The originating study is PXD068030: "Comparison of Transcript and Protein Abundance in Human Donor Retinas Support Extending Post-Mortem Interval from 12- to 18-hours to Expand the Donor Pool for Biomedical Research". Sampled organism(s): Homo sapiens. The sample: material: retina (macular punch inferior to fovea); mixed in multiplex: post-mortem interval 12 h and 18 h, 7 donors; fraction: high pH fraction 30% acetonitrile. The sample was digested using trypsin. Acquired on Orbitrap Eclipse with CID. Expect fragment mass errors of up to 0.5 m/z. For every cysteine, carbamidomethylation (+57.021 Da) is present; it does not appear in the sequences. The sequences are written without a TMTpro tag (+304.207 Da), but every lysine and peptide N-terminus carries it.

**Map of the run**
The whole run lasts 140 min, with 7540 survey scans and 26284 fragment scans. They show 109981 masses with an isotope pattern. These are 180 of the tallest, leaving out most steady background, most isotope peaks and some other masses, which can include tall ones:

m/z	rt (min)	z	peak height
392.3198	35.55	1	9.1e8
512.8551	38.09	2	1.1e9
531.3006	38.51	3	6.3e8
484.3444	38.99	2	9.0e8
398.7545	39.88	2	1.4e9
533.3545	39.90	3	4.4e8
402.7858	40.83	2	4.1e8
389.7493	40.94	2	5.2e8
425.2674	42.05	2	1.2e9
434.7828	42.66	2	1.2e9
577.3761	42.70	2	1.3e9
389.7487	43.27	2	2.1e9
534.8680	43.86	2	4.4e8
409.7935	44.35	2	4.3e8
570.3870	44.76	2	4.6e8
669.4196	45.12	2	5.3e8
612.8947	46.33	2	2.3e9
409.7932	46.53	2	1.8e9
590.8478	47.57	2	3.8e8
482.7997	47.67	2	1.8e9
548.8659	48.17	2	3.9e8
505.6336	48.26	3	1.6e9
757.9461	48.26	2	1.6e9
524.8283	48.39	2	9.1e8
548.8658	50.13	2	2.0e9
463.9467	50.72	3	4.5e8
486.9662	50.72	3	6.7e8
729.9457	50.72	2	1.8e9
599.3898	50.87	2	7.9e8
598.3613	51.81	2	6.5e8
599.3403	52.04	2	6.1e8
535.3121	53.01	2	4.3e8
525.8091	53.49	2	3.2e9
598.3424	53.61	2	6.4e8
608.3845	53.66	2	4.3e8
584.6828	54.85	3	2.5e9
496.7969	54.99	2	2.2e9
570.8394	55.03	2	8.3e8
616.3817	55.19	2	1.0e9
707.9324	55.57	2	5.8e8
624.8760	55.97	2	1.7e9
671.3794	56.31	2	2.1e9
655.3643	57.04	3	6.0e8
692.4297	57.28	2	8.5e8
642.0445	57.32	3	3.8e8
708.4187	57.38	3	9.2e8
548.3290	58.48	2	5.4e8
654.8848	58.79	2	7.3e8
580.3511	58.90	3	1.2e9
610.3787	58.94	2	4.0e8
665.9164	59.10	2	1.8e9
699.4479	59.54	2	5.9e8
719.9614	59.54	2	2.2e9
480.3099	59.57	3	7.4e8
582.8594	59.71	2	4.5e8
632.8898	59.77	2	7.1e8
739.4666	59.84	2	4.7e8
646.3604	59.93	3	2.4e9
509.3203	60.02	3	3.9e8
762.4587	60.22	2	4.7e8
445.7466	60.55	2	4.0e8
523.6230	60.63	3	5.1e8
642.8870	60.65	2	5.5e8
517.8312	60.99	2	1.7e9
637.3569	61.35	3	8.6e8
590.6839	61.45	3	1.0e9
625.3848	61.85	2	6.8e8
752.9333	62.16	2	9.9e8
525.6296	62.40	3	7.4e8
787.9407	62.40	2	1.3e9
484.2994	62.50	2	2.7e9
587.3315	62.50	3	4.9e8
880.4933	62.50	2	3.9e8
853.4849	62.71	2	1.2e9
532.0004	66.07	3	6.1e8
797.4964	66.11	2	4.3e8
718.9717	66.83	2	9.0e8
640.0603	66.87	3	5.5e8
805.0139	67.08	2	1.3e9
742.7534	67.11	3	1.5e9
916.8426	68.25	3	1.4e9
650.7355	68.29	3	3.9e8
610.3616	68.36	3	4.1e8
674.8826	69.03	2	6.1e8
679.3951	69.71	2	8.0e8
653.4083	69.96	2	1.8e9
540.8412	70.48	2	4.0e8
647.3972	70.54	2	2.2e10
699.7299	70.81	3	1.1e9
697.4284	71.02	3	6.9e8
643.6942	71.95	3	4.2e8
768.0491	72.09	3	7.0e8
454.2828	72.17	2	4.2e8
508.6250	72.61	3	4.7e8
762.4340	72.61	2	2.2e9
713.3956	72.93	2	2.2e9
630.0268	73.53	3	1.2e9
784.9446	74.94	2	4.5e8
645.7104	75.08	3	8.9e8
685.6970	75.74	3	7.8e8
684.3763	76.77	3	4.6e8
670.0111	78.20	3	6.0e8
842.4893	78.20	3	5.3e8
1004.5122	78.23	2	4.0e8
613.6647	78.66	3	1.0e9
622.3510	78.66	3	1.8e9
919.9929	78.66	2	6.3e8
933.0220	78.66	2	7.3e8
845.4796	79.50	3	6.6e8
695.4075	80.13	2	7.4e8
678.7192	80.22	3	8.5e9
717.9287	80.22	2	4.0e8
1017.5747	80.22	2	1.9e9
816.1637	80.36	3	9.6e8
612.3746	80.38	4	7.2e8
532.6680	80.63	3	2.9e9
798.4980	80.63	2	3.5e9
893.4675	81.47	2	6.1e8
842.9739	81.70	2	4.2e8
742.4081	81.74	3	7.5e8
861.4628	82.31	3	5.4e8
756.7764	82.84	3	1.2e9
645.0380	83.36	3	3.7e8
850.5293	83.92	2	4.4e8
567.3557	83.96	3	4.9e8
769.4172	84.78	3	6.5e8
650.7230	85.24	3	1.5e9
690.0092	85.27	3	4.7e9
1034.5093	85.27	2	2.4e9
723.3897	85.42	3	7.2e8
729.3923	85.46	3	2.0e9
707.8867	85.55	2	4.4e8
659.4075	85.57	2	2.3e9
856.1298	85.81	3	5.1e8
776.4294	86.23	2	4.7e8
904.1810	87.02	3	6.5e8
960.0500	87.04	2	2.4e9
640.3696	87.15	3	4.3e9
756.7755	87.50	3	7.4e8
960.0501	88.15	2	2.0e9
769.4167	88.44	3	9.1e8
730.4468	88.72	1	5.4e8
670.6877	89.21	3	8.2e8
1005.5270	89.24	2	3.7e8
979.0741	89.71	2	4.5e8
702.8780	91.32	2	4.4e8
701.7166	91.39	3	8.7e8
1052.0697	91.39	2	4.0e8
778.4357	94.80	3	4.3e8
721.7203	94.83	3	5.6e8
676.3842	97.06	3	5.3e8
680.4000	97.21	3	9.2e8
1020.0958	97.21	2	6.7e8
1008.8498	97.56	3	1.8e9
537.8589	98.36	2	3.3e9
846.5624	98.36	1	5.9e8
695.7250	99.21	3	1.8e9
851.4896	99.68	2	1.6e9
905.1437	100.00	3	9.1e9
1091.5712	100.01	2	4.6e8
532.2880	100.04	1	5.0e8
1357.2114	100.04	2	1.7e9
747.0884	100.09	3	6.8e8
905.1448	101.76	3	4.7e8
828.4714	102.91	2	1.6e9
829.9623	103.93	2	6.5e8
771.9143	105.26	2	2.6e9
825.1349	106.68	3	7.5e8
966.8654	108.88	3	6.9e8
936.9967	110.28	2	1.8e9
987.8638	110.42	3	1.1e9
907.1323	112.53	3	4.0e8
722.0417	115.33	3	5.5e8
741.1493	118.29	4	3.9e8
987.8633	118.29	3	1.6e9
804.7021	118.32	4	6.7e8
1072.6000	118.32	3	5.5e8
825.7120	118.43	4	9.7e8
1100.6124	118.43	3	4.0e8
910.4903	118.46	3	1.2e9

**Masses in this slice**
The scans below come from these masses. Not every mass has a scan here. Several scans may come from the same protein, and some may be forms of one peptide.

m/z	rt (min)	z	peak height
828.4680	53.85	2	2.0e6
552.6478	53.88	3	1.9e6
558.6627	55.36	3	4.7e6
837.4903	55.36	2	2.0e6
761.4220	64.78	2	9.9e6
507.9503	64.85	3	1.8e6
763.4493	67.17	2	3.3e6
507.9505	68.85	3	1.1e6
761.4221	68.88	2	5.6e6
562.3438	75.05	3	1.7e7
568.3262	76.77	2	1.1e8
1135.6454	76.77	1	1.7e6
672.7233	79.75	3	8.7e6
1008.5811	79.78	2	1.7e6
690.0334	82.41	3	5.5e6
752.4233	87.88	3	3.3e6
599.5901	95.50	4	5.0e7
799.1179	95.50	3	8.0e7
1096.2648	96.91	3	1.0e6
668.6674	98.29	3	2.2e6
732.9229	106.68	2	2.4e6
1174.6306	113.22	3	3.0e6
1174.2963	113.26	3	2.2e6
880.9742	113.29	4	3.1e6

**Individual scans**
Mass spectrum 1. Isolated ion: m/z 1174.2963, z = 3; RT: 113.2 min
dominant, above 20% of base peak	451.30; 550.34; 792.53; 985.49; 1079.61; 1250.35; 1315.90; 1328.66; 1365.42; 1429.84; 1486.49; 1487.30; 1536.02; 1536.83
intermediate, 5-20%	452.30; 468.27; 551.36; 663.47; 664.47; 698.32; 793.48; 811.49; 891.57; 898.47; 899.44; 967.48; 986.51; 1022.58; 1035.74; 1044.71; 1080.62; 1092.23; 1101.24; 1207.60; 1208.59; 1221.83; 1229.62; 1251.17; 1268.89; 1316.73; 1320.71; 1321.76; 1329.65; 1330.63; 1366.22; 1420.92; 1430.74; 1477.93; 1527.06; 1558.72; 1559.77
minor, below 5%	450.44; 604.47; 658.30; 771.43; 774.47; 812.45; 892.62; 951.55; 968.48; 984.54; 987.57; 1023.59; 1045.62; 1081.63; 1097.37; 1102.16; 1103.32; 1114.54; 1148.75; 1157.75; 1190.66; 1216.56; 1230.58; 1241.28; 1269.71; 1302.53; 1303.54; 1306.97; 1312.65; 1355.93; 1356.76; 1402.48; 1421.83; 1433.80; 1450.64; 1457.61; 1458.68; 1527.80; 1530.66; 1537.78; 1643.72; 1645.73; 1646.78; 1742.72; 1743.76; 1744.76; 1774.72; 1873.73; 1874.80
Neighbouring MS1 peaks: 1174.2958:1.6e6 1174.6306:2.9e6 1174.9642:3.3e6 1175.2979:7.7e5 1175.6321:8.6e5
Interpretation: YTELSSPFVTESQQDALLQGMVELVK 0.99
Source protein: Nesprin-2 (SYNE2, Q8WXH0)
Explained peaks: y1 (451.30), y1 isotope (452.30), b1 (468.27), y2 (550.34), y3 (663.47), y3 isotope (664.47), b3 (698.32), y4-H2O (774.47), y4 (792.53), y4 isotope (793.48), b4 (811.49), b4 isotope (812.45), y5 (891.57), y5 isotope (892.62), b5 (898.47), b5 isotope (899.44), b14^2+ (951.55), b6-H2O (967.48), b6-H2O isotope (968.48), b6 (985.49), b6 isotope (986.51), y6 (1022.58), y6 isotope (1023.59), b16^2+ (1044.71), y7 (1079.61), y7 isotope (1080.62), b17^2+ (1101.24), b18^2+ (1157.75), y8-NH3 (1190.66), y8 (1207.60), y8 isotope (1208.59), b8 (1229.62), b8 isotope (1230.58), b20^2+ (1250.35), y20^2+ (1268.89), b21^2+ (1315.90), y9 (1320.71), y9 isotope (1321.76), b9 (1328.66), b9 isotope (1329.65), b22^2+ (1365.42), b23^2+ (1429.84), y10 (1433.80), b24^2+ (1486.49), b25-H2O^2+ or y25^2+ (1527.06), b25^2+ (1536.02), b11 (1558.72), b11 isotope (1559.77), b12 (1645.73), b12 isotope (1646.78)

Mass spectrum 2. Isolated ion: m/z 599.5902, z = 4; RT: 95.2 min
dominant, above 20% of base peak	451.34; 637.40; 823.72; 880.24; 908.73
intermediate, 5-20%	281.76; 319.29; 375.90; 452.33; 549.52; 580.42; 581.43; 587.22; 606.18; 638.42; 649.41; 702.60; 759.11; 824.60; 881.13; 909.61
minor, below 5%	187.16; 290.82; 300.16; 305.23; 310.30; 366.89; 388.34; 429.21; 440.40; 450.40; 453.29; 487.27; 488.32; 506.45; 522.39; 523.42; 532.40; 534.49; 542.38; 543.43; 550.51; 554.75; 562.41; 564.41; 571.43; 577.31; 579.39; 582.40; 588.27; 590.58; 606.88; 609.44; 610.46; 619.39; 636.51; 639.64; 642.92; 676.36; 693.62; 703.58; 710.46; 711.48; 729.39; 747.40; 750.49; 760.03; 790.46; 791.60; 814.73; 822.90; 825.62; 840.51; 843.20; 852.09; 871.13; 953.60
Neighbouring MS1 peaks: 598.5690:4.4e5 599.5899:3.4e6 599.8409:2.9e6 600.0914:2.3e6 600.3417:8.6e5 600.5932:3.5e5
Interpretation: QVEELYHSLLELGEK 0.99
Source protein: Spectrin alpha chain, non-erythrocytic 1 (SPTAN1, Q13813)
Explained peaks: y2^2+ (290.82), y3^2+ (319.29), y4^2+ (375.90), y1 (451.34), y1 isotope (452.33), y2 (580.42), y2 isotope (581.43), y3-H2O (619.39), y3 (637.40), y3 isotope (638.42), b9^2+ (702.60), b10^2+ (759.11), b11^2+ (823.72), b12^2+ (880.24), b13^2+ (908.73)

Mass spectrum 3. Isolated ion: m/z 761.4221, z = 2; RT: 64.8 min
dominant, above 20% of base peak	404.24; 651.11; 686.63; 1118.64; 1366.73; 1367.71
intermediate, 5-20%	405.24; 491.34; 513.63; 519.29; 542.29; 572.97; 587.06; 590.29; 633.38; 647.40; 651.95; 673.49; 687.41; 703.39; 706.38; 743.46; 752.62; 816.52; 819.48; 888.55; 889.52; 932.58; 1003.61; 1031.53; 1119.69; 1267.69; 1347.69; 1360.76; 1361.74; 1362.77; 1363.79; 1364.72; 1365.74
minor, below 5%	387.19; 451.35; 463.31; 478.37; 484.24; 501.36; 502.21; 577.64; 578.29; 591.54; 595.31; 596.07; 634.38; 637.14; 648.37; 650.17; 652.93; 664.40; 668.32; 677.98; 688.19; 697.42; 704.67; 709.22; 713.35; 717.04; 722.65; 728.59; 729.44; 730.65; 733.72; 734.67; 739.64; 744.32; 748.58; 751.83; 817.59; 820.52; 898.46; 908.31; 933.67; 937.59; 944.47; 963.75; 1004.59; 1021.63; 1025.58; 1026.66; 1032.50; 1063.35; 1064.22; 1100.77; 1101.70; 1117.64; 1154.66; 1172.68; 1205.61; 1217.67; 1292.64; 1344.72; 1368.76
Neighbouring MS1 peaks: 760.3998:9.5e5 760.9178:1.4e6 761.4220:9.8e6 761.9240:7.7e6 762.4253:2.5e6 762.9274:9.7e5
Interpretation: WSQLLAN[+0.9840]SAAR 0.99
Source protein: Spectrin alpha chain, non-erythrocytic 1 (SPTAN1, Q13813)
Explained peaks: y4-NH3 (387.19), y4 (404.24), y4 isotope (405.24), a1 (463.31), b1 (491.34), y5-H2O (501.36), y5 (519.29), b2 (578.29), y6 (590.29), y7 (703.39), b3 (706.38), precursor-H2O^2+ (752.62), y8 (816.52), y8 isotope (817.59), b4 (819.48), b4 isotope (820.52), b5 (932.58), b5 isotope (933.67), y9 (944.47), b6 (1003.61), b6 isotope (1004.59), y10 (1031.53), y10 isotope (1032.50), b7-NH3 (1101.70), b7 (1118.64), b7 isotope (1119.69), b8 (1205.61), b10 (1347.69)

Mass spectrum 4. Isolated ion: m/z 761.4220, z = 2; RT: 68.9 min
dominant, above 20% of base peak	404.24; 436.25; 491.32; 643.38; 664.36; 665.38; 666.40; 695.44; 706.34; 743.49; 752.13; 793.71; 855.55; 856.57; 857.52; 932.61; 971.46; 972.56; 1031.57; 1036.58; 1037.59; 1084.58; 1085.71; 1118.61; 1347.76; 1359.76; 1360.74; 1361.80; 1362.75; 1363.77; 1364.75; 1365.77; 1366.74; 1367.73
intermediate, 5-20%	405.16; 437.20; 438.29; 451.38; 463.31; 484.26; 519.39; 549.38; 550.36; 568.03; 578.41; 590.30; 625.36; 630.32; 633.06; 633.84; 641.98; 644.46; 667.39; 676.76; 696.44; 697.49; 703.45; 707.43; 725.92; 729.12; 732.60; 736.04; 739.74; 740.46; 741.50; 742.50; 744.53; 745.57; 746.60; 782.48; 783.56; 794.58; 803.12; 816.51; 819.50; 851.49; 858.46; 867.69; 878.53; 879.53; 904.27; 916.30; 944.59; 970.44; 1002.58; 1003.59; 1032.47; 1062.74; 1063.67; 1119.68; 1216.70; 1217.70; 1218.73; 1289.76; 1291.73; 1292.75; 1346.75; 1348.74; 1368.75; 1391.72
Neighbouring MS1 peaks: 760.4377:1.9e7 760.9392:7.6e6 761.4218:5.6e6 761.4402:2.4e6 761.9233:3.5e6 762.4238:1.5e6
The same precursor as scan 3, but 4 min later. Recurring here: that scan's b10, y4, y5, y6, y7, y8, y9 and y10.
Interpretation: WSQLLAN[+0.9840]SAAR 0.90
Source protein: Spectrin alpha chain, non-erythrocytic 1 (SPTAN1, Q13813)
Explained peaks: y4 (404.24), y4 isotope (405.16), a1 (463.31), b1 (491.32), y5 (519.39), a2 (550.36), b2 (578.41), y6 (590.30), y7 (703.45), b3 (706.34), b3 isotope (707.43), y8 (816.51), b4 (819.50), b5 (932.61), y9 (944.59), b6 (1003.59), y10 (1031.57), y10 isotope (1032.47), b7 (1118.61), b7 isotope (1119.68), b10 (1347.76), b10 isotope (1348.74)

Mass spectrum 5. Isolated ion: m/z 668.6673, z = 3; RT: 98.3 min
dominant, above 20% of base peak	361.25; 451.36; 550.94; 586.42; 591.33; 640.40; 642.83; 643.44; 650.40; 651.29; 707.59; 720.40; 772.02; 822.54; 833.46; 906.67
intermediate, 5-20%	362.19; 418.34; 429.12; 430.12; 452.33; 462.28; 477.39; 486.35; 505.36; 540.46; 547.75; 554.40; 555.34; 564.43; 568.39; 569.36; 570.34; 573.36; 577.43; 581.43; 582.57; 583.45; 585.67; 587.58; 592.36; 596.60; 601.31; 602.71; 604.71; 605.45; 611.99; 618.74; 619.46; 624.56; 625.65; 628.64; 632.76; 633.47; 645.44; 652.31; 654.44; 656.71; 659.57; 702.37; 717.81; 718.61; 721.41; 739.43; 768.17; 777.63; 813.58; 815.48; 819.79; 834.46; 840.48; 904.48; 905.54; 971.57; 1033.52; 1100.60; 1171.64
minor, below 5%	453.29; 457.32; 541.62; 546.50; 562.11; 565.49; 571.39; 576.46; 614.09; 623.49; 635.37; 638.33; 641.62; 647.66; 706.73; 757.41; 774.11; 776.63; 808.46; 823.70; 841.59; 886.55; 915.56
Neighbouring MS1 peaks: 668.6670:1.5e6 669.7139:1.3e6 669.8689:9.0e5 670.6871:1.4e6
Interpretation: TWFTMEALEETWR 0.99
Source protein: Spectrin alpha chain, non-erythrocytic 1 (SPTAN1, Q13813)
Explained peaks: y2 (361.25), y2 isotope (362.19), y3 (462.28), b6^2+ (550.94), a2 (564.43), y4-H2O (573.36), b7^2+ (586.42), y4 (591.33), y10^2+ (633.47), b8^2+ (642.83), y5-H2O (702.37), b9^2+ (707.59), y5 (720.40), b3 (739.43), b10^2+ (772.02), b11-H2O^2+ (813.58), b11^2+ (822.54), y6 (833.46), y6 isotope (834.46), b4 (840.48), b4 isotope (841.59), y7 (904.48), y7 isotope (905.54), b12-H2O^2+ (906.67), b5 (971.57), y8 (1033.52), b6 (1100.60), b7 (1171.64)

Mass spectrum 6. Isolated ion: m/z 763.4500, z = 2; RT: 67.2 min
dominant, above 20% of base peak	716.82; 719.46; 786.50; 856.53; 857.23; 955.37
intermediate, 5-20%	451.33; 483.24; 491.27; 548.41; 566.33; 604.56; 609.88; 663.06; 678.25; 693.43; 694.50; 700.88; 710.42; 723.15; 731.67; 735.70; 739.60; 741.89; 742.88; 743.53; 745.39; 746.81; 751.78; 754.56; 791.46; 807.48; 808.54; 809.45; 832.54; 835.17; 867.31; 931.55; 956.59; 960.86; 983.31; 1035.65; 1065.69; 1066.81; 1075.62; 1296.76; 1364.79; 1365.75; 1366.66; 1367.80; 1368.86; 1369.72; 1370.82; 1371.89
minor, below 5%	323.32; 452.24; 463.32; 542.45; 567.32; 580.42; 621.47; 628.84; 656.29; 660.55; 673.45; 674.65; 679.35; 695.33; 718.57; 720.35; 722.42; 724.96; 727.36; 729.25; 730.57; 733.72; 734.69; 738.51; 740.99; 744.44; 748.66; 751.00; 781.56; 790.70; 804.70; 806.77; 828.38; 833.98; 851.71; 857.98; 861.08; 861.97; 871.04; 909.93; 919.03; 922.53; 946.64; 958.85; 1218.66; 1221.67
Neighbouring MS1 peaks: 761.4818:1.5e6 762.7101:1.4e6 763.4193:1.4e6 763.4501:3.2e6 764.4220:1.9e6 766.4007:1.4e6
Interpretation: WLDINEK 0.90
Source protein: Nesprin-2 (SYNE2, Q8WXH0)
Explained peaks: y1 (451.33), y1 isotope (452.24), a1 (463.32), b1 (491.27), y2 (580.42), b2 (604.56), y3 (694.50), y3 isotope (695.33), b3 (719.46), b3 isotope (720.35), precursor-H2O^2+ (754.56), y4 (807.48), y4 isotope (808.54), b4 (832.54), y5 (922.53), b5 (946.64), y6 (1035.65), b6 (1075.62)

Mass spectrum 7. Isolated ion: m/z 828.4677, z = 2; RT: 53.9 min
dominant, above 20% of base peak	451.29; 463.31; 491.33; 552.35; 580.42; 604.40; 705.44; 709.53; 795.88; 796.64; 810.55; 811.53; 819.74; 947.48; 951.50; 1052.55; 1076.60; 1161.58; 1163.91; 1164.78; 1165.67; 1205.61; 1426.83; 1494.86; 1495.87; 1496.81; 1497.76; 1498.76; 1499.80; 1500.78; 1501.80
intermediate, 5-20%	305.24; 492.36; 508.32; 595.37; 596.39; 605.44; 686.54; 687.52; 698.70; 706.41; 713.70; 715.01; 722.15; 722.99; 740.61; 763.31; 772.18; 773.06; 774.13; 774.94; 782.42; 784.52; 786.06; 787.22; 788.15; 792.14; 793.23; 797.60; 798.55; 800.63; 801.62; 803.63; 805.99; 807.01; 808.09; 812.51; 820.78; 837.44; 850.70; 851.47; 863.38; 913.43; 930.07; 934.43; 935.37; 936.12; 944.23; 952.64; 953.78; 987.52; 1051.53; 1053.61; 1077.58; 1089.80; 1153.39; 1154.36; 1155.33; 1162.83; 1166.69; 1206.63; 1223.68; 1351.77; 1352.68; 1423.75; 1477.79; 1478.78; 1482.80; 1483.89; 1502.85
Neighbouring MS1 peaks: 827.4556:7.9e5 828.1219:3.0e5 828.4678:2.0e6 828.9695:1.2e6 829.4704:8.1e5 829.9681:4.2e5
Interpretation: WLTNQEEK 0.99
Source protein: Nesprin-2 (SYNE2, Q8WXH0)
Explained peaks: y1 (451.29), a1 (463.31), b1 (491.33), b1 isotope (492.36), y2 (580.42), b2 (604.40), b2 isotope (605.44), b3 (705.44), b3 isotope (706.41), y3 (709.53), precursor-H2O^2+ (819.74), y4 (837.44), y5-NH3 (934.43), b5 (947.48), y5 (951.50), y5 isotope (952.64), y6 (1052.55), y6 isotope (1053.61), b6 (1076.60), b6 isotope (1077.58), y7 (1165.67), y7 isotope (1166.69), b7 (1205.61), b7 isotope (1206.63)

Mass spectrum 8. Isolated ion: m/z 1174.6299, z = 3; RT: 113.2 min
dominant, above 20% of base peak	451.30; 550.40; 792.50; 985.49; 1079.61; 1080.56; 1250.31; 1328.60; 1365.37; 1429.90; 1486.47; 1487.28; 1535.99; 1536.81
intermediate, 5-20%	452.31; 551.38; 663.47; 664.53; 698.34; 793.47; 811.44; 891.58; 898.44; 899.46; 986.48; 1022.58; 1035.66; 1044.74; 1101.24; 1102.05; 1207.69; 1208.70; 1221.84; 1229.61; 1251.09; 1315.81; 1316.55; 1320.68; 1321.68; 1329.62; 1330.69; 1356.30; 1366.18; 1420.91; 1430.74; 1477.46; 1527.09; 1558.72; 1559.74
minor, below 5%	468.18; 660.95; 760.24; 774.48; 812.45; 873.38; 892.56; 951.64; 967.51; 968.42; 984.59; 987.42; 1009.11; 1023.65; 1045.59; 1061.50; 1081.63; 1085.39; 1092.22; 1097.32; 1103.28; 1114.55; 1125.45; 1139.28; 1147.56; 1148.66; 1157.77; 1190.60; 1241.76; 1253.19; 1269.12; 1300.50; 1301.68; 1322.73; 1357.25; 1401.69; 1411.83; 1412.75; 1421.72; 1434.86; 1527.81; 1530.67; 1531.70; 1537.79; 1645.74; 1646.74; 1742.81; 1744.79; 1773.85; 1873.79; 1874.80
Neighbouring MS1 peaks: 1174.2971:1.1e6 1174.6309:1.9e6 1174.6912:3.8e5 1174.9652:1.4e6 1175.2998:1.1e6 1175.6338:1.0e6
Interpretation: YTELSSPFVTESQQDALLQGMVELVK selected as M+1 0.80; YTELSSPFVTESQQDALLQ[+0.9840]GMVELVK 0.10
Source protein: Nesprin-2 (SYNE2, Q8WXH0)
Explained peaks for the first candidate: y1 (451.30), y1 isotope (452.31), b1 (468.18), y2 (550.40), y9^2+ (660.95), y3 (663.47), y3 isotope (664.53), b3 (698.34), y4-H2O (774.48), y4 (792.50), b4 (811.44), b4 isotope (812.45), y5 (891.58), y5 isotope (892.56), b5 (898.44), b5 isotope (899.46), b14^2+ (951.64), b6-H2O (967.51), b6-H2O isotope (968.42), b6 (985.49), b6 isotope (986.48), b15^2+ (1009.11), y6 (1022.58), y6 isotope (1023.65), b16^2+ (1044.74), y7 (1079.61), y7 isotope (1080.56), y17^2+ (1097.32), b17^2+ (1101.24), b18^2+ (1157.77), y8 (1207.69), y8 isotope (1208.70), b8 (1229.61), b20^2+ (1250.31), b21^2+ (1315.81), y9 (1320.68), y9 isotope (1321.68), b9 (1328.60), b9 isotope (1329.62), b22^2+ (1365.37), b23^2+ (1429.90), b24^2+ (1486.47), b25^2+ (1535.99), b11 (1558.72), b11 isotope (1559.74), b12 (1645.74), b12 isotope (1646.74), b13 (1773.85)

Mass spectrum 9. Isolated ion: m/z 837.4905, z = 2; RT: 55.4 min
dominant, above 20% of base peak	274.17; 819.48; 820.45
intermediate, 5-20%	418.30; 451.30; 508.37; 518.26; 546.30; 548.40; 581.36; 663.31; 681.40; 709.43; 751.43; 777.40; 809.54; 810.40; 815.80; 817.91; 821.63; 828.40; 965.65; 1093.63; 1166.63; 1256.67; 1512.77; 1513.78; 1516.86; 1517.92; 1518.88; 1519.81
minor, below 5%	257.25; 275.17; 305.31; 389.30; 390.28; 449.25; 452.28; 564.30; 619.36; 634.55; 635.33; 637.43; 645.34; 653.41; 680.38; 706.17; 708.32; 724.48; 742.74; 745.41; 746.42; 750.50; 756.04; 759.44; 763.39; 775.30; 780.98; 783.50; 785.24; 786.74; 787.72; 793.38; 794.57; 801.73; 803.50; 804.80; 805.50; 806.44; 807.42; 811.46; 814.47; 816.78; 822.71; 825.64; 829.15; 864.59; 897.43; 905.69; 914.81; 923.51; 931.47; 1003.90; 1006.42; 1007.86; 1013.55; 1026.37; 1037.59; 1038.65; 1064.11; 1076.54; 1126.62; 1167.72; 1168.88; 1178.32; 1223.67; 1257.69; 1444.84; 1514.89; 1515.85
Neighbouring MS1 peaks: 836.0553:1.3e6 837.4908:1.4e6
Interpretation: LYQTLNEGK 0.99
Source protein: Nesprin-2 (SYNE2, Q8WXH0)
Explained peaks: a1 (390.28), b1 (418.30), y1 (451.30), y1 isotope (452.28), y2 (508.37), b2 (581.36), y3-H2O (619.36), y3 (637.43), a3 (681.40), b3 (709.43), y4 (751.43), b4-NH3 (793.38), b4-NH3 isotope (794.57), precursor-H2O^2+ (828.40), y5 (864.59), b5 (923.51), y6 (965.65), b6 (1037.59), b6 isotope (1038.65), y7-NH3 (1076.54), y7 (1093.63), b7 (1166.63), b7 isotope (1167.72), b8 (1223.67), y8 (1256.67), y8 isotope (1257.69)

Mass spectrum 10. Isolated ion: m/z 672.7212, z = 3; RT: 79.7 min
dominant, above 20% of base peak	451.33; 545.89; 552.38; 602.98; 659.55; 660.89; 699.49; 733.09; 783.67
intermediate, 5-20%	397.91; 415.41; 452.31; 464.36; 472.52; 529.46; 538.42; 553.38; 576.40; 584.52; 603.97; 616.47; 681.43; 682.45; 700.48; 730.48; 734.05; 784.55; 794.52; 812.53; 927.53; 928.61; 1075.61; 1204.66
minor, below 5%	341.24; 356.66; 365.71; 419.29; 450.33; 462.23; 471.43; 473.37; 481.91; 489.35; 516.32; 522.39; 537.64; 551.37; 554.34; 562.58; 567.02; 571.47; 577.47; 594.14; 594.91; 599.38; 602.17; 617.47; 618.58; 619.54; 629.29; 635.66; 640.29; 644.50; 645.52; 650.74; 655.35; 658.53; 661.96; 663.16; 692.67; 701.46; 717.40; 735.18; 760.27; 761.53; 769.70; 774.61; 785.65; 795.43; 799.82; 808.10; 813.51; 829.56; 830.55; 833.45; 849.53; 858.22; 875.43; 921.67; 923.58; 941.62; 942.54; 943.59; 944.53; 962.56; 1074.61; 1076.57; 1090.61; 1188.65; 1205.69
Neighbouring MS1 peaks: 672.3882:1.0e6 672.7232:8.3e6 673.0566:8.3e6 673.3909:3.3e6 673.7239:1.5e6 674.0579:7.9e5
Interpretation: ALSPSDSLEIFTK 0.99
Source protein: Nesprin-2 (SYNE2, Q8WXH0)
Explained peaks: y1 (451.33), y1 isotope (452.31), b2 (489.35), b8-H2O^2+ (529.46), b8^2+ (538.42), y2 (552.38), y2 isotope (553.38), b3 (576.40), b3 isotope (577.47), b9^2+ (602.98), b10^2+ (659.55), y3-H2O (681.43), y3 (699.49), y3 isotope (700.48), b11^2+ (733.09), b12^2+ (783.67), y4-H2O (794.52), y4-H2O isotope (795.43), y4 (812.53), y4 isotope (813.51), y5-H2O (923.58), y5 (941.62), b7-H2O (944.53), b7 (962.56), b8 (1075.61), b8 isotope (1076.57), b9 (1204.66), b9 isotope (1205.69)

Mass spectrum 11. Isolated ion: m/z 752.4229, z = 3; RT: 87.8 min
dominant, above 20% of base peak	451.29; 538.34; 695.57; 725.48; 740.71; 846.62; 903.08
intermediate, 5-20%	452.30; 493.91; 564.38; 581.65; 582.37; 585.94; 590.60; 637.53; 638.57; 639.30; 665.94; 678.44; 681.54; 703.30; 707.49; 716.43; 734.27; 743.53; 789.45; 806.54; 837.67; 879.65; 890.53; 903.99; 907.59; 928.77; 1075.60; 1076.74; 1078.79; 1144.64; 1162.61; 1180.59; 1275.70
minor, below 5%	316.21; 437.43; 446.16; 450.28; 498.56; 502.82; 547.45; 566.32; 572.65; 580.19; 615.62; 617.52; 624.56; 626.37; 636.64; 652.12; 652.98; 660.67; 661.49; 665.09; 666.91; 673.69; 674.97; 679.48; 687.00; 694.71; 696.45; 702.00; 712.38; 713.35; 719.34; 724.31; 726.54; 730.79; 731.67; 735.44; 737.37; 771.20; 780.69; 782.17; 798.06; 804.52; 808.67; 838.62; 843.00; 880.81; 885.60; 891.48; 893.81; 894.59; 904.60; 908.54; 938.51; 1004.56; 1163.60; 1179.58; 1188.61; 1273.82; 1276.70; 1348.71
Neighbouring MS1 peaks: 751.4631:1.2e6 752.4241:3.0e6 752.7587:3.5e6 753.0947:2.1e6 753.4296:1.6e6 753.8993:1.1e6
Interpretation: ELEQSLASWTQNLK 0.99
Source protein: Nesprin-2 (SYNE2, Q8WXH0)
Explained peaks: y1 (451.29), y1 isotope (452.30), b7^2+ (538.34), y2 (564.38), b8^2+ or y7-H2O^2+ (581.65), y8^2+ (626.37), b9-H2O^2+ (665.94), y3 (678.44), y3 isotope (679.48), b10^2+ (725.48), b4 (804.52), y4 (806.54), b12-H2O^2+ (837.67), b12^2+ (846.62), y5-NH3 (890.53), b13^2+ (903.08), y5 (907.59), y5 isotope (908.54), b6 (1004.56), b7 (1075.60), b7 isotope (1076.74), b8-H2O (1144.64), b8 (1162.61), y7 (1180.59), b9 (1348.71)

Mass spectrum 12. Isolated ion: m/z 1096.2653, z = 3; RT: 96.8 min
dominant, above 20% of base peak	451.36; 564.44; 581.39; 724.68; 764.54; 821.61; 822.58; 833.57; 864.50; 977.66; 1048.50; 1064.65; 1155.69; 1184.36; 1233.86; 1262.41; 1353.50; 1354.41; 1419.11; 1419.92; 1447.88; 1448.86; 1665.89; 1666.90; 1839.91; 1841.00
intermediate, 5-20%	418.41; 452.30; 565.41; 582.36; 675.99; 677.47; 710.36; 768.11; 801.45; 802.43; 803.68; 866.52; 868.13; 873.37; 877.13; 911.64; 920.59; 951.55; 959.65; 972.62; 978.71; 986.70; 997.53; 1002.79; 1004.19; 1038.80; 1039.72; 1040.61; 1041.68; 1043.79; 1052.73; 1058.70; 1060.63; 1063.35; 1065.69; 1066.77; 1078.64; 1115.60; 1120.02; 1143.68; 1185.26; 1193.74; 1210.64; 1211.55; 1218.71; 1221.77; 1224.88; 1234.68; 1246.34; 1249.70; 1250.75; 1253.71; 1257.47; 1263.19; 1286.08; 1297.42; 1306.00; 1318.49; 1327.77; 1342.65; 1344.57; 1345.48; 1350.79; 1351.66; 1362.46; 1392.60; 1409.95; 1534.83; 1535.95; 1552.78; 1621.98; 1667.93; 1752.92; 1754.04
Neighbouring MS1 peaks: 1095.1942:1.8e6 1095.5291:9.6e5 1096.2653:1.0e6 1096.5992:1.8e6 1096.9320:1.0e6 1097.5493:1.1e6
Interpretation: LYPGESIGQTSDISSPELMGVGSLLK 0.99
Source protein: E3 ubiquitin-protein ligase HERC2 (HERC2, O95714)
Explained peaks: b1 (418.41), y1 (451.36), y1 isotope (452.30), y2 (564.44), y2 isotope (565.41), b2 (581.39), b2 isotope (582.36), y10^2+ or b10^2+ (675.99), y3 (677.47), y11^2+ (724.68), y4 (764.54), y5 (821.61), y5 isotope (822.58), b13^2+ (833.57), b5 (864.50), y14^2+ or b14-H2O^2+ (868.13), b14^2+ (877.13), b15-H2O^2+ (911.64), y6 or b15^2+ (920.59), b6 (951.55), y7-H2O (959.65), y7 (977.66), y7 isotope (978.71), b7 (1064.65), b7 isotope (1065.69), b19^2+ (1155.69), b20^2+ (1184.36), y9 (1221.77), b21^2+ (1233.86), b9 (1249.70), b22^2+ (1262.41), y10 or b10 (1350.79), y24^2+ or b24-H2O^2+ (1353.50), b24^2+ (1362.46), b25-H2O^2+ (1409.95), b25^2+ (1419.11), y11 (1447.88), y11 isotope (1448.86), y12 or b12-H2O (1534.83), b12 (1552.78), y13 (1621.98), b13 (1665.89), b13 isotope (1666.90), b14 (1752.92), b14 isotope (1754.04), b15 (1839.91), b15 isotope (1841.00)

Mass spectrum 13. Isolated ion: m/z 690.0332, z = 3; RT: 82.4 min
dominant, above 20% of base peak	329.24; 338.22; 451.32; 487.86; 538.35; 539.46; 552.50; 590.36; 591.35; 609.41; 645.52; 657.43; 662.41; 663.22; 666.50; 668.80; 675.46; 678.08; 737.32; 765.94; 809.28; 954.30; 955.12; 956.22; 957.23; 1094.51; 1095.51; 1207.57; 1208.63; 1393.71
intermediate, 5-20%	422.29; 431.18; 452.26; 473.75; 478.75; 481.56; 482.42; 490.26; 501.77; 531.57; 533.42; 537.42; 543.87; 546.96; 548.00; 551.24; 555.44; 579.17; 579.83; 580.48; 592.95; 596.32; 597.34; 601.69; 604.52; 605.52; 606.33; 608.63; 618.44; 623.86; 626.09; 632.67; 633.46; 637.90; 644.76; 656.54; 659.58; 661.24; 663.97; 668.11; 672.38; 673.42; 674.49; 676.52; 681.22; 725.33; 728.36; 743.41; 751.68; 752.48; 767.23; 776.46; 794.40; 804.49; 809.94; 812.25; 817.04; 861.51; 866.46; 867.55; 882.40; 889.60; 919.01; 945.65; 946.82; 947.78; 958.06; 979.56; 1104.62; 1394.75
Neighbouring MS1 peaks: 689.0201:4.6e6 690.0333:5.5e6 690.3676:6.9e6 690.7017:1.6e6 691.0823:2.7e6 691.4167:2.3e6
Interpretation: MWDELDLWHSK 0.99
Source protein: Nesprin-2 (SYNE2, Q8WXH0)
Explained peaks: y3^2+ (338.22), y1 (451.32), y1 isotope (452.26), y5^2+ (487.86), b5^2+ (490.26), y2 (538.35), y2 isotope (539.46), b6^2+ (548.00), b7^2+ (604.52), y3-H2O or y8-H2O^2+ (657.43), y8^2+ (666.50), y3 (675.46), y3 isotope (676.52), b3 (737.32), b9^2+ (765.94), b10^2+ (809.28), y10^2+ (817.04), y4 (861.51), b4 (866.46), b4 isotope (867.55), b5 (979.56), b6 (1094.51), b6 isotope (1095.51), b7 (1207.57), b7 isotope (1208.63), b8 (1393.71), b8 isotope (1394.75)

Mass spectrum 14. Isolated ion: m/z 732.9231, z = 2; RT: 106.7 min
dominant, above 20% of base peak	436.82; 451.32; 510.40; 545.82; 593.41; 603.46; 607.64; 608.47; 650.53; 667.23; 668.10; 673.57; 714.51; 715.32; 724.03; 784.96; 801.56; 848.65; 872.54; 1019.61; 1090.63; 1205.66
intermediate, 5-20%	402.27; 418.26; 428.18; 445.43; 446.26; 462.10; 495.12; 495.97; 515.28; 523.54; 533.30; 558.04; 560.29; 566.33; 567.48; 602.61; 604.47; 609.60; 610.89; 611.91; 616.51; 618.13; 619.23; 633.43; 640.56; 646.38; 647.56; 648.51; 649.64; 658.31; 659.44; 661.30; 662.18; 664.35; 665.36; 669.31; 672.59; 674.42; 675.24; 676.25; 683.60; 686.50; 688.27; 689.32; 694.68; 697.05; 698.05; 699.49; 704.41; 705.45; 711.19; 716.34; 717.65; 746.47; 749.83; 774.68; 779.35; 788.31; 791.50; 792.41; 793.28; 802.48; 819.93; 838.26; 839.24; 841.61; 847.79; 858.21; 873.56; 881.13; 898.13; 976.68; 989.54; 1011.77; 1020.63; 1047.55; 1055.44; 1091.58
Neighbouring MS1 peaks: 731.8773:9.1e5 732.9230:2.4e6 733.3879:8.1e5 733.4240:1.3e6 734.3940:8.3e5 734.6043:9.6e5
Interpretation: IAALQAFADQL 0.99
Source protein: Spectrin alpha chain, non-erythrocytic 1 (SPTAN1, Q13813)
Explained peaks: b1 (418.26), y4-H2O (428.18), y4 (446.26), b3 (560.29), y5 (593.41), y6-H2O (646.38), y6 (664.35), y6 isotope (665.36), b4 (673.57), b4 isotope (674.42), precursor-H2O^2+ (724.03), y7 (792.41), y7 isotope (793.28), b5 (801.56), b5 isotope (802.48), b6 (872.54), b6 isotope (873.56), b7 (1019.61), b7 isotope (1020.63), y10 (1047.55), b8 (1090.63), b8 isotope (1091.58), b9 (1205.66)

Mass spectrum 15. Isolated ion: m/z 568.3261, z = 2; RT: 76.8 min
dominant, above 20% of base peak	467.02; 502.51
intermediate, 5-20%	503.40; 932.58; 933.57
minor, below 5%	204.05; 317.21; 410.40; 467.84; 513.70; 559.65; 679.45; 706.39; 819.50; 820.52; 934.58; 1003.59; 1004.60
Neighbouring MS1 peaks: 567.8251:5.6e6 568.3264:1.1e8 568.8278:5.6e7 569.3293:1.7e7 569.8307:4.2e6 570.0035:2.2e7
Against scan 4, the neutral mass is about 386.19 Da lighter. Recurring here: that scan's b3, b4, b5 and b6. Shifted by that mass: scan 4's y6 to 204.05 (y2 here), y7 to 317.21 (y3 here).
Interpretation: WSQLLAN 0.90
Source protein: Spectrin alpha chain, non-erythrocytic 1 (SPTAN1, Q13813)
Explained peaks: y2 (204.05), y3 (317.21), b3 (706.39), b4 (819.50), b5 (932.58), b6 (1003.59)

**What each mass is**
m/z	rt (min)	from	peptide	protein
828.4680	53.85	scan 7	WLTNQEEK	SYNE2
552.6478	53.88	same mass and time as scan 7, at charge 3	WLTNQEEK	SYNE2
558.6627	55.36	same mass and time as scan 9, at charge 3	LYQTLNEGK	SYNE2
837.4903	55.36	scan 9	LYQTLNEGK	SYNE2
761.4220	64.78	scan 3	WSQLLAN[+0.9840]SAAR	SPTAN1
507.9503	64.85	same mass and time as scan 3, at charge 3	WSQLLAN[+0.9840]SAAR	SPTAN1
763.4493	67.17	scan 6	WLDINEK	SYNE2
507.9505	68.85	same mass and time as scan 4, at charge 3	WSQLLAN[+0.9840]SAAR	SPTAN1
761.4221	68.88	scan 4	WSQLLAN[+0.9840]SAAR	SPTAN1
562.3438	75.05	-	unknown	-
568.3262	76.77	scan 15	WSQLLAN	SPTAN1
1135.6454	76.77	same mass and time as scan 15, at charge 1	WSQLLAN	SPTAN1
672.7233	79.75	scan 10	ALSPSDSLEIFTK	SYNE2
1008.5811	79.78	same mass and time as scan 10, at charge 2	ALSPSDSLEIFTK	SYNE2
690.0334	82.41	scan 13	MWDELDLWHSK	SYNE2
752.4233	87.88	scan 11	ELEQSLASWTQNLK	SYNE2
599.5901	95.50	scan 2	QVEELYHSLLELGEK	SPTAN1
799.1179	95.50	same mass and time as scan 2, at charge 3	QVEELYHSLLELGEK	SPTAN1
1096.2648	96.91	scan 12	LYPGESIGQTSDISSPELMGVGSLLK	HERC2
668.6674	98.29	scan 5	TWFTMEALEETWR	SPTAN1
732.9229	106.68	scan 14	IAALQAFADQL	SPTAN1
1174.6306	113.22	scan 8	YTELSSPFVTESQQDALLQGMVELVK selected as M+1 (modification uncertain)	SYNE2
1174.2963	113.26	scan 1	YTELSSPFVTESQQDALLQGMVELVK	SYNE2
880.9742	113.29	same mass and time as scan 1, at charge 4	YTELSSPFVTESQQDALLQGMVELVK	SYNE2

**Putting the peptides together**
- Scans 1, 6, 7, 8, 9, 10, 11 and 13: 7 peptides of Nesprin-2 (SYNE2, Q8WXH0). These scans cover residues 1627-1633, 1770-1782, 1958-1965, 3723-3733, 4727-4752, 4895-4903 and 5853-5866 of its 6885 residues.
- Scans 2, 3, 4, 5, 14 and 15: 5 peptides of Spectrin alpha chain, non-erythrocytic 1 (SPTAN1, Q13813). These scans cover residues 1068-1082, 1501-1511, 2065-2075 and 2168-2180 of its 2472 residues.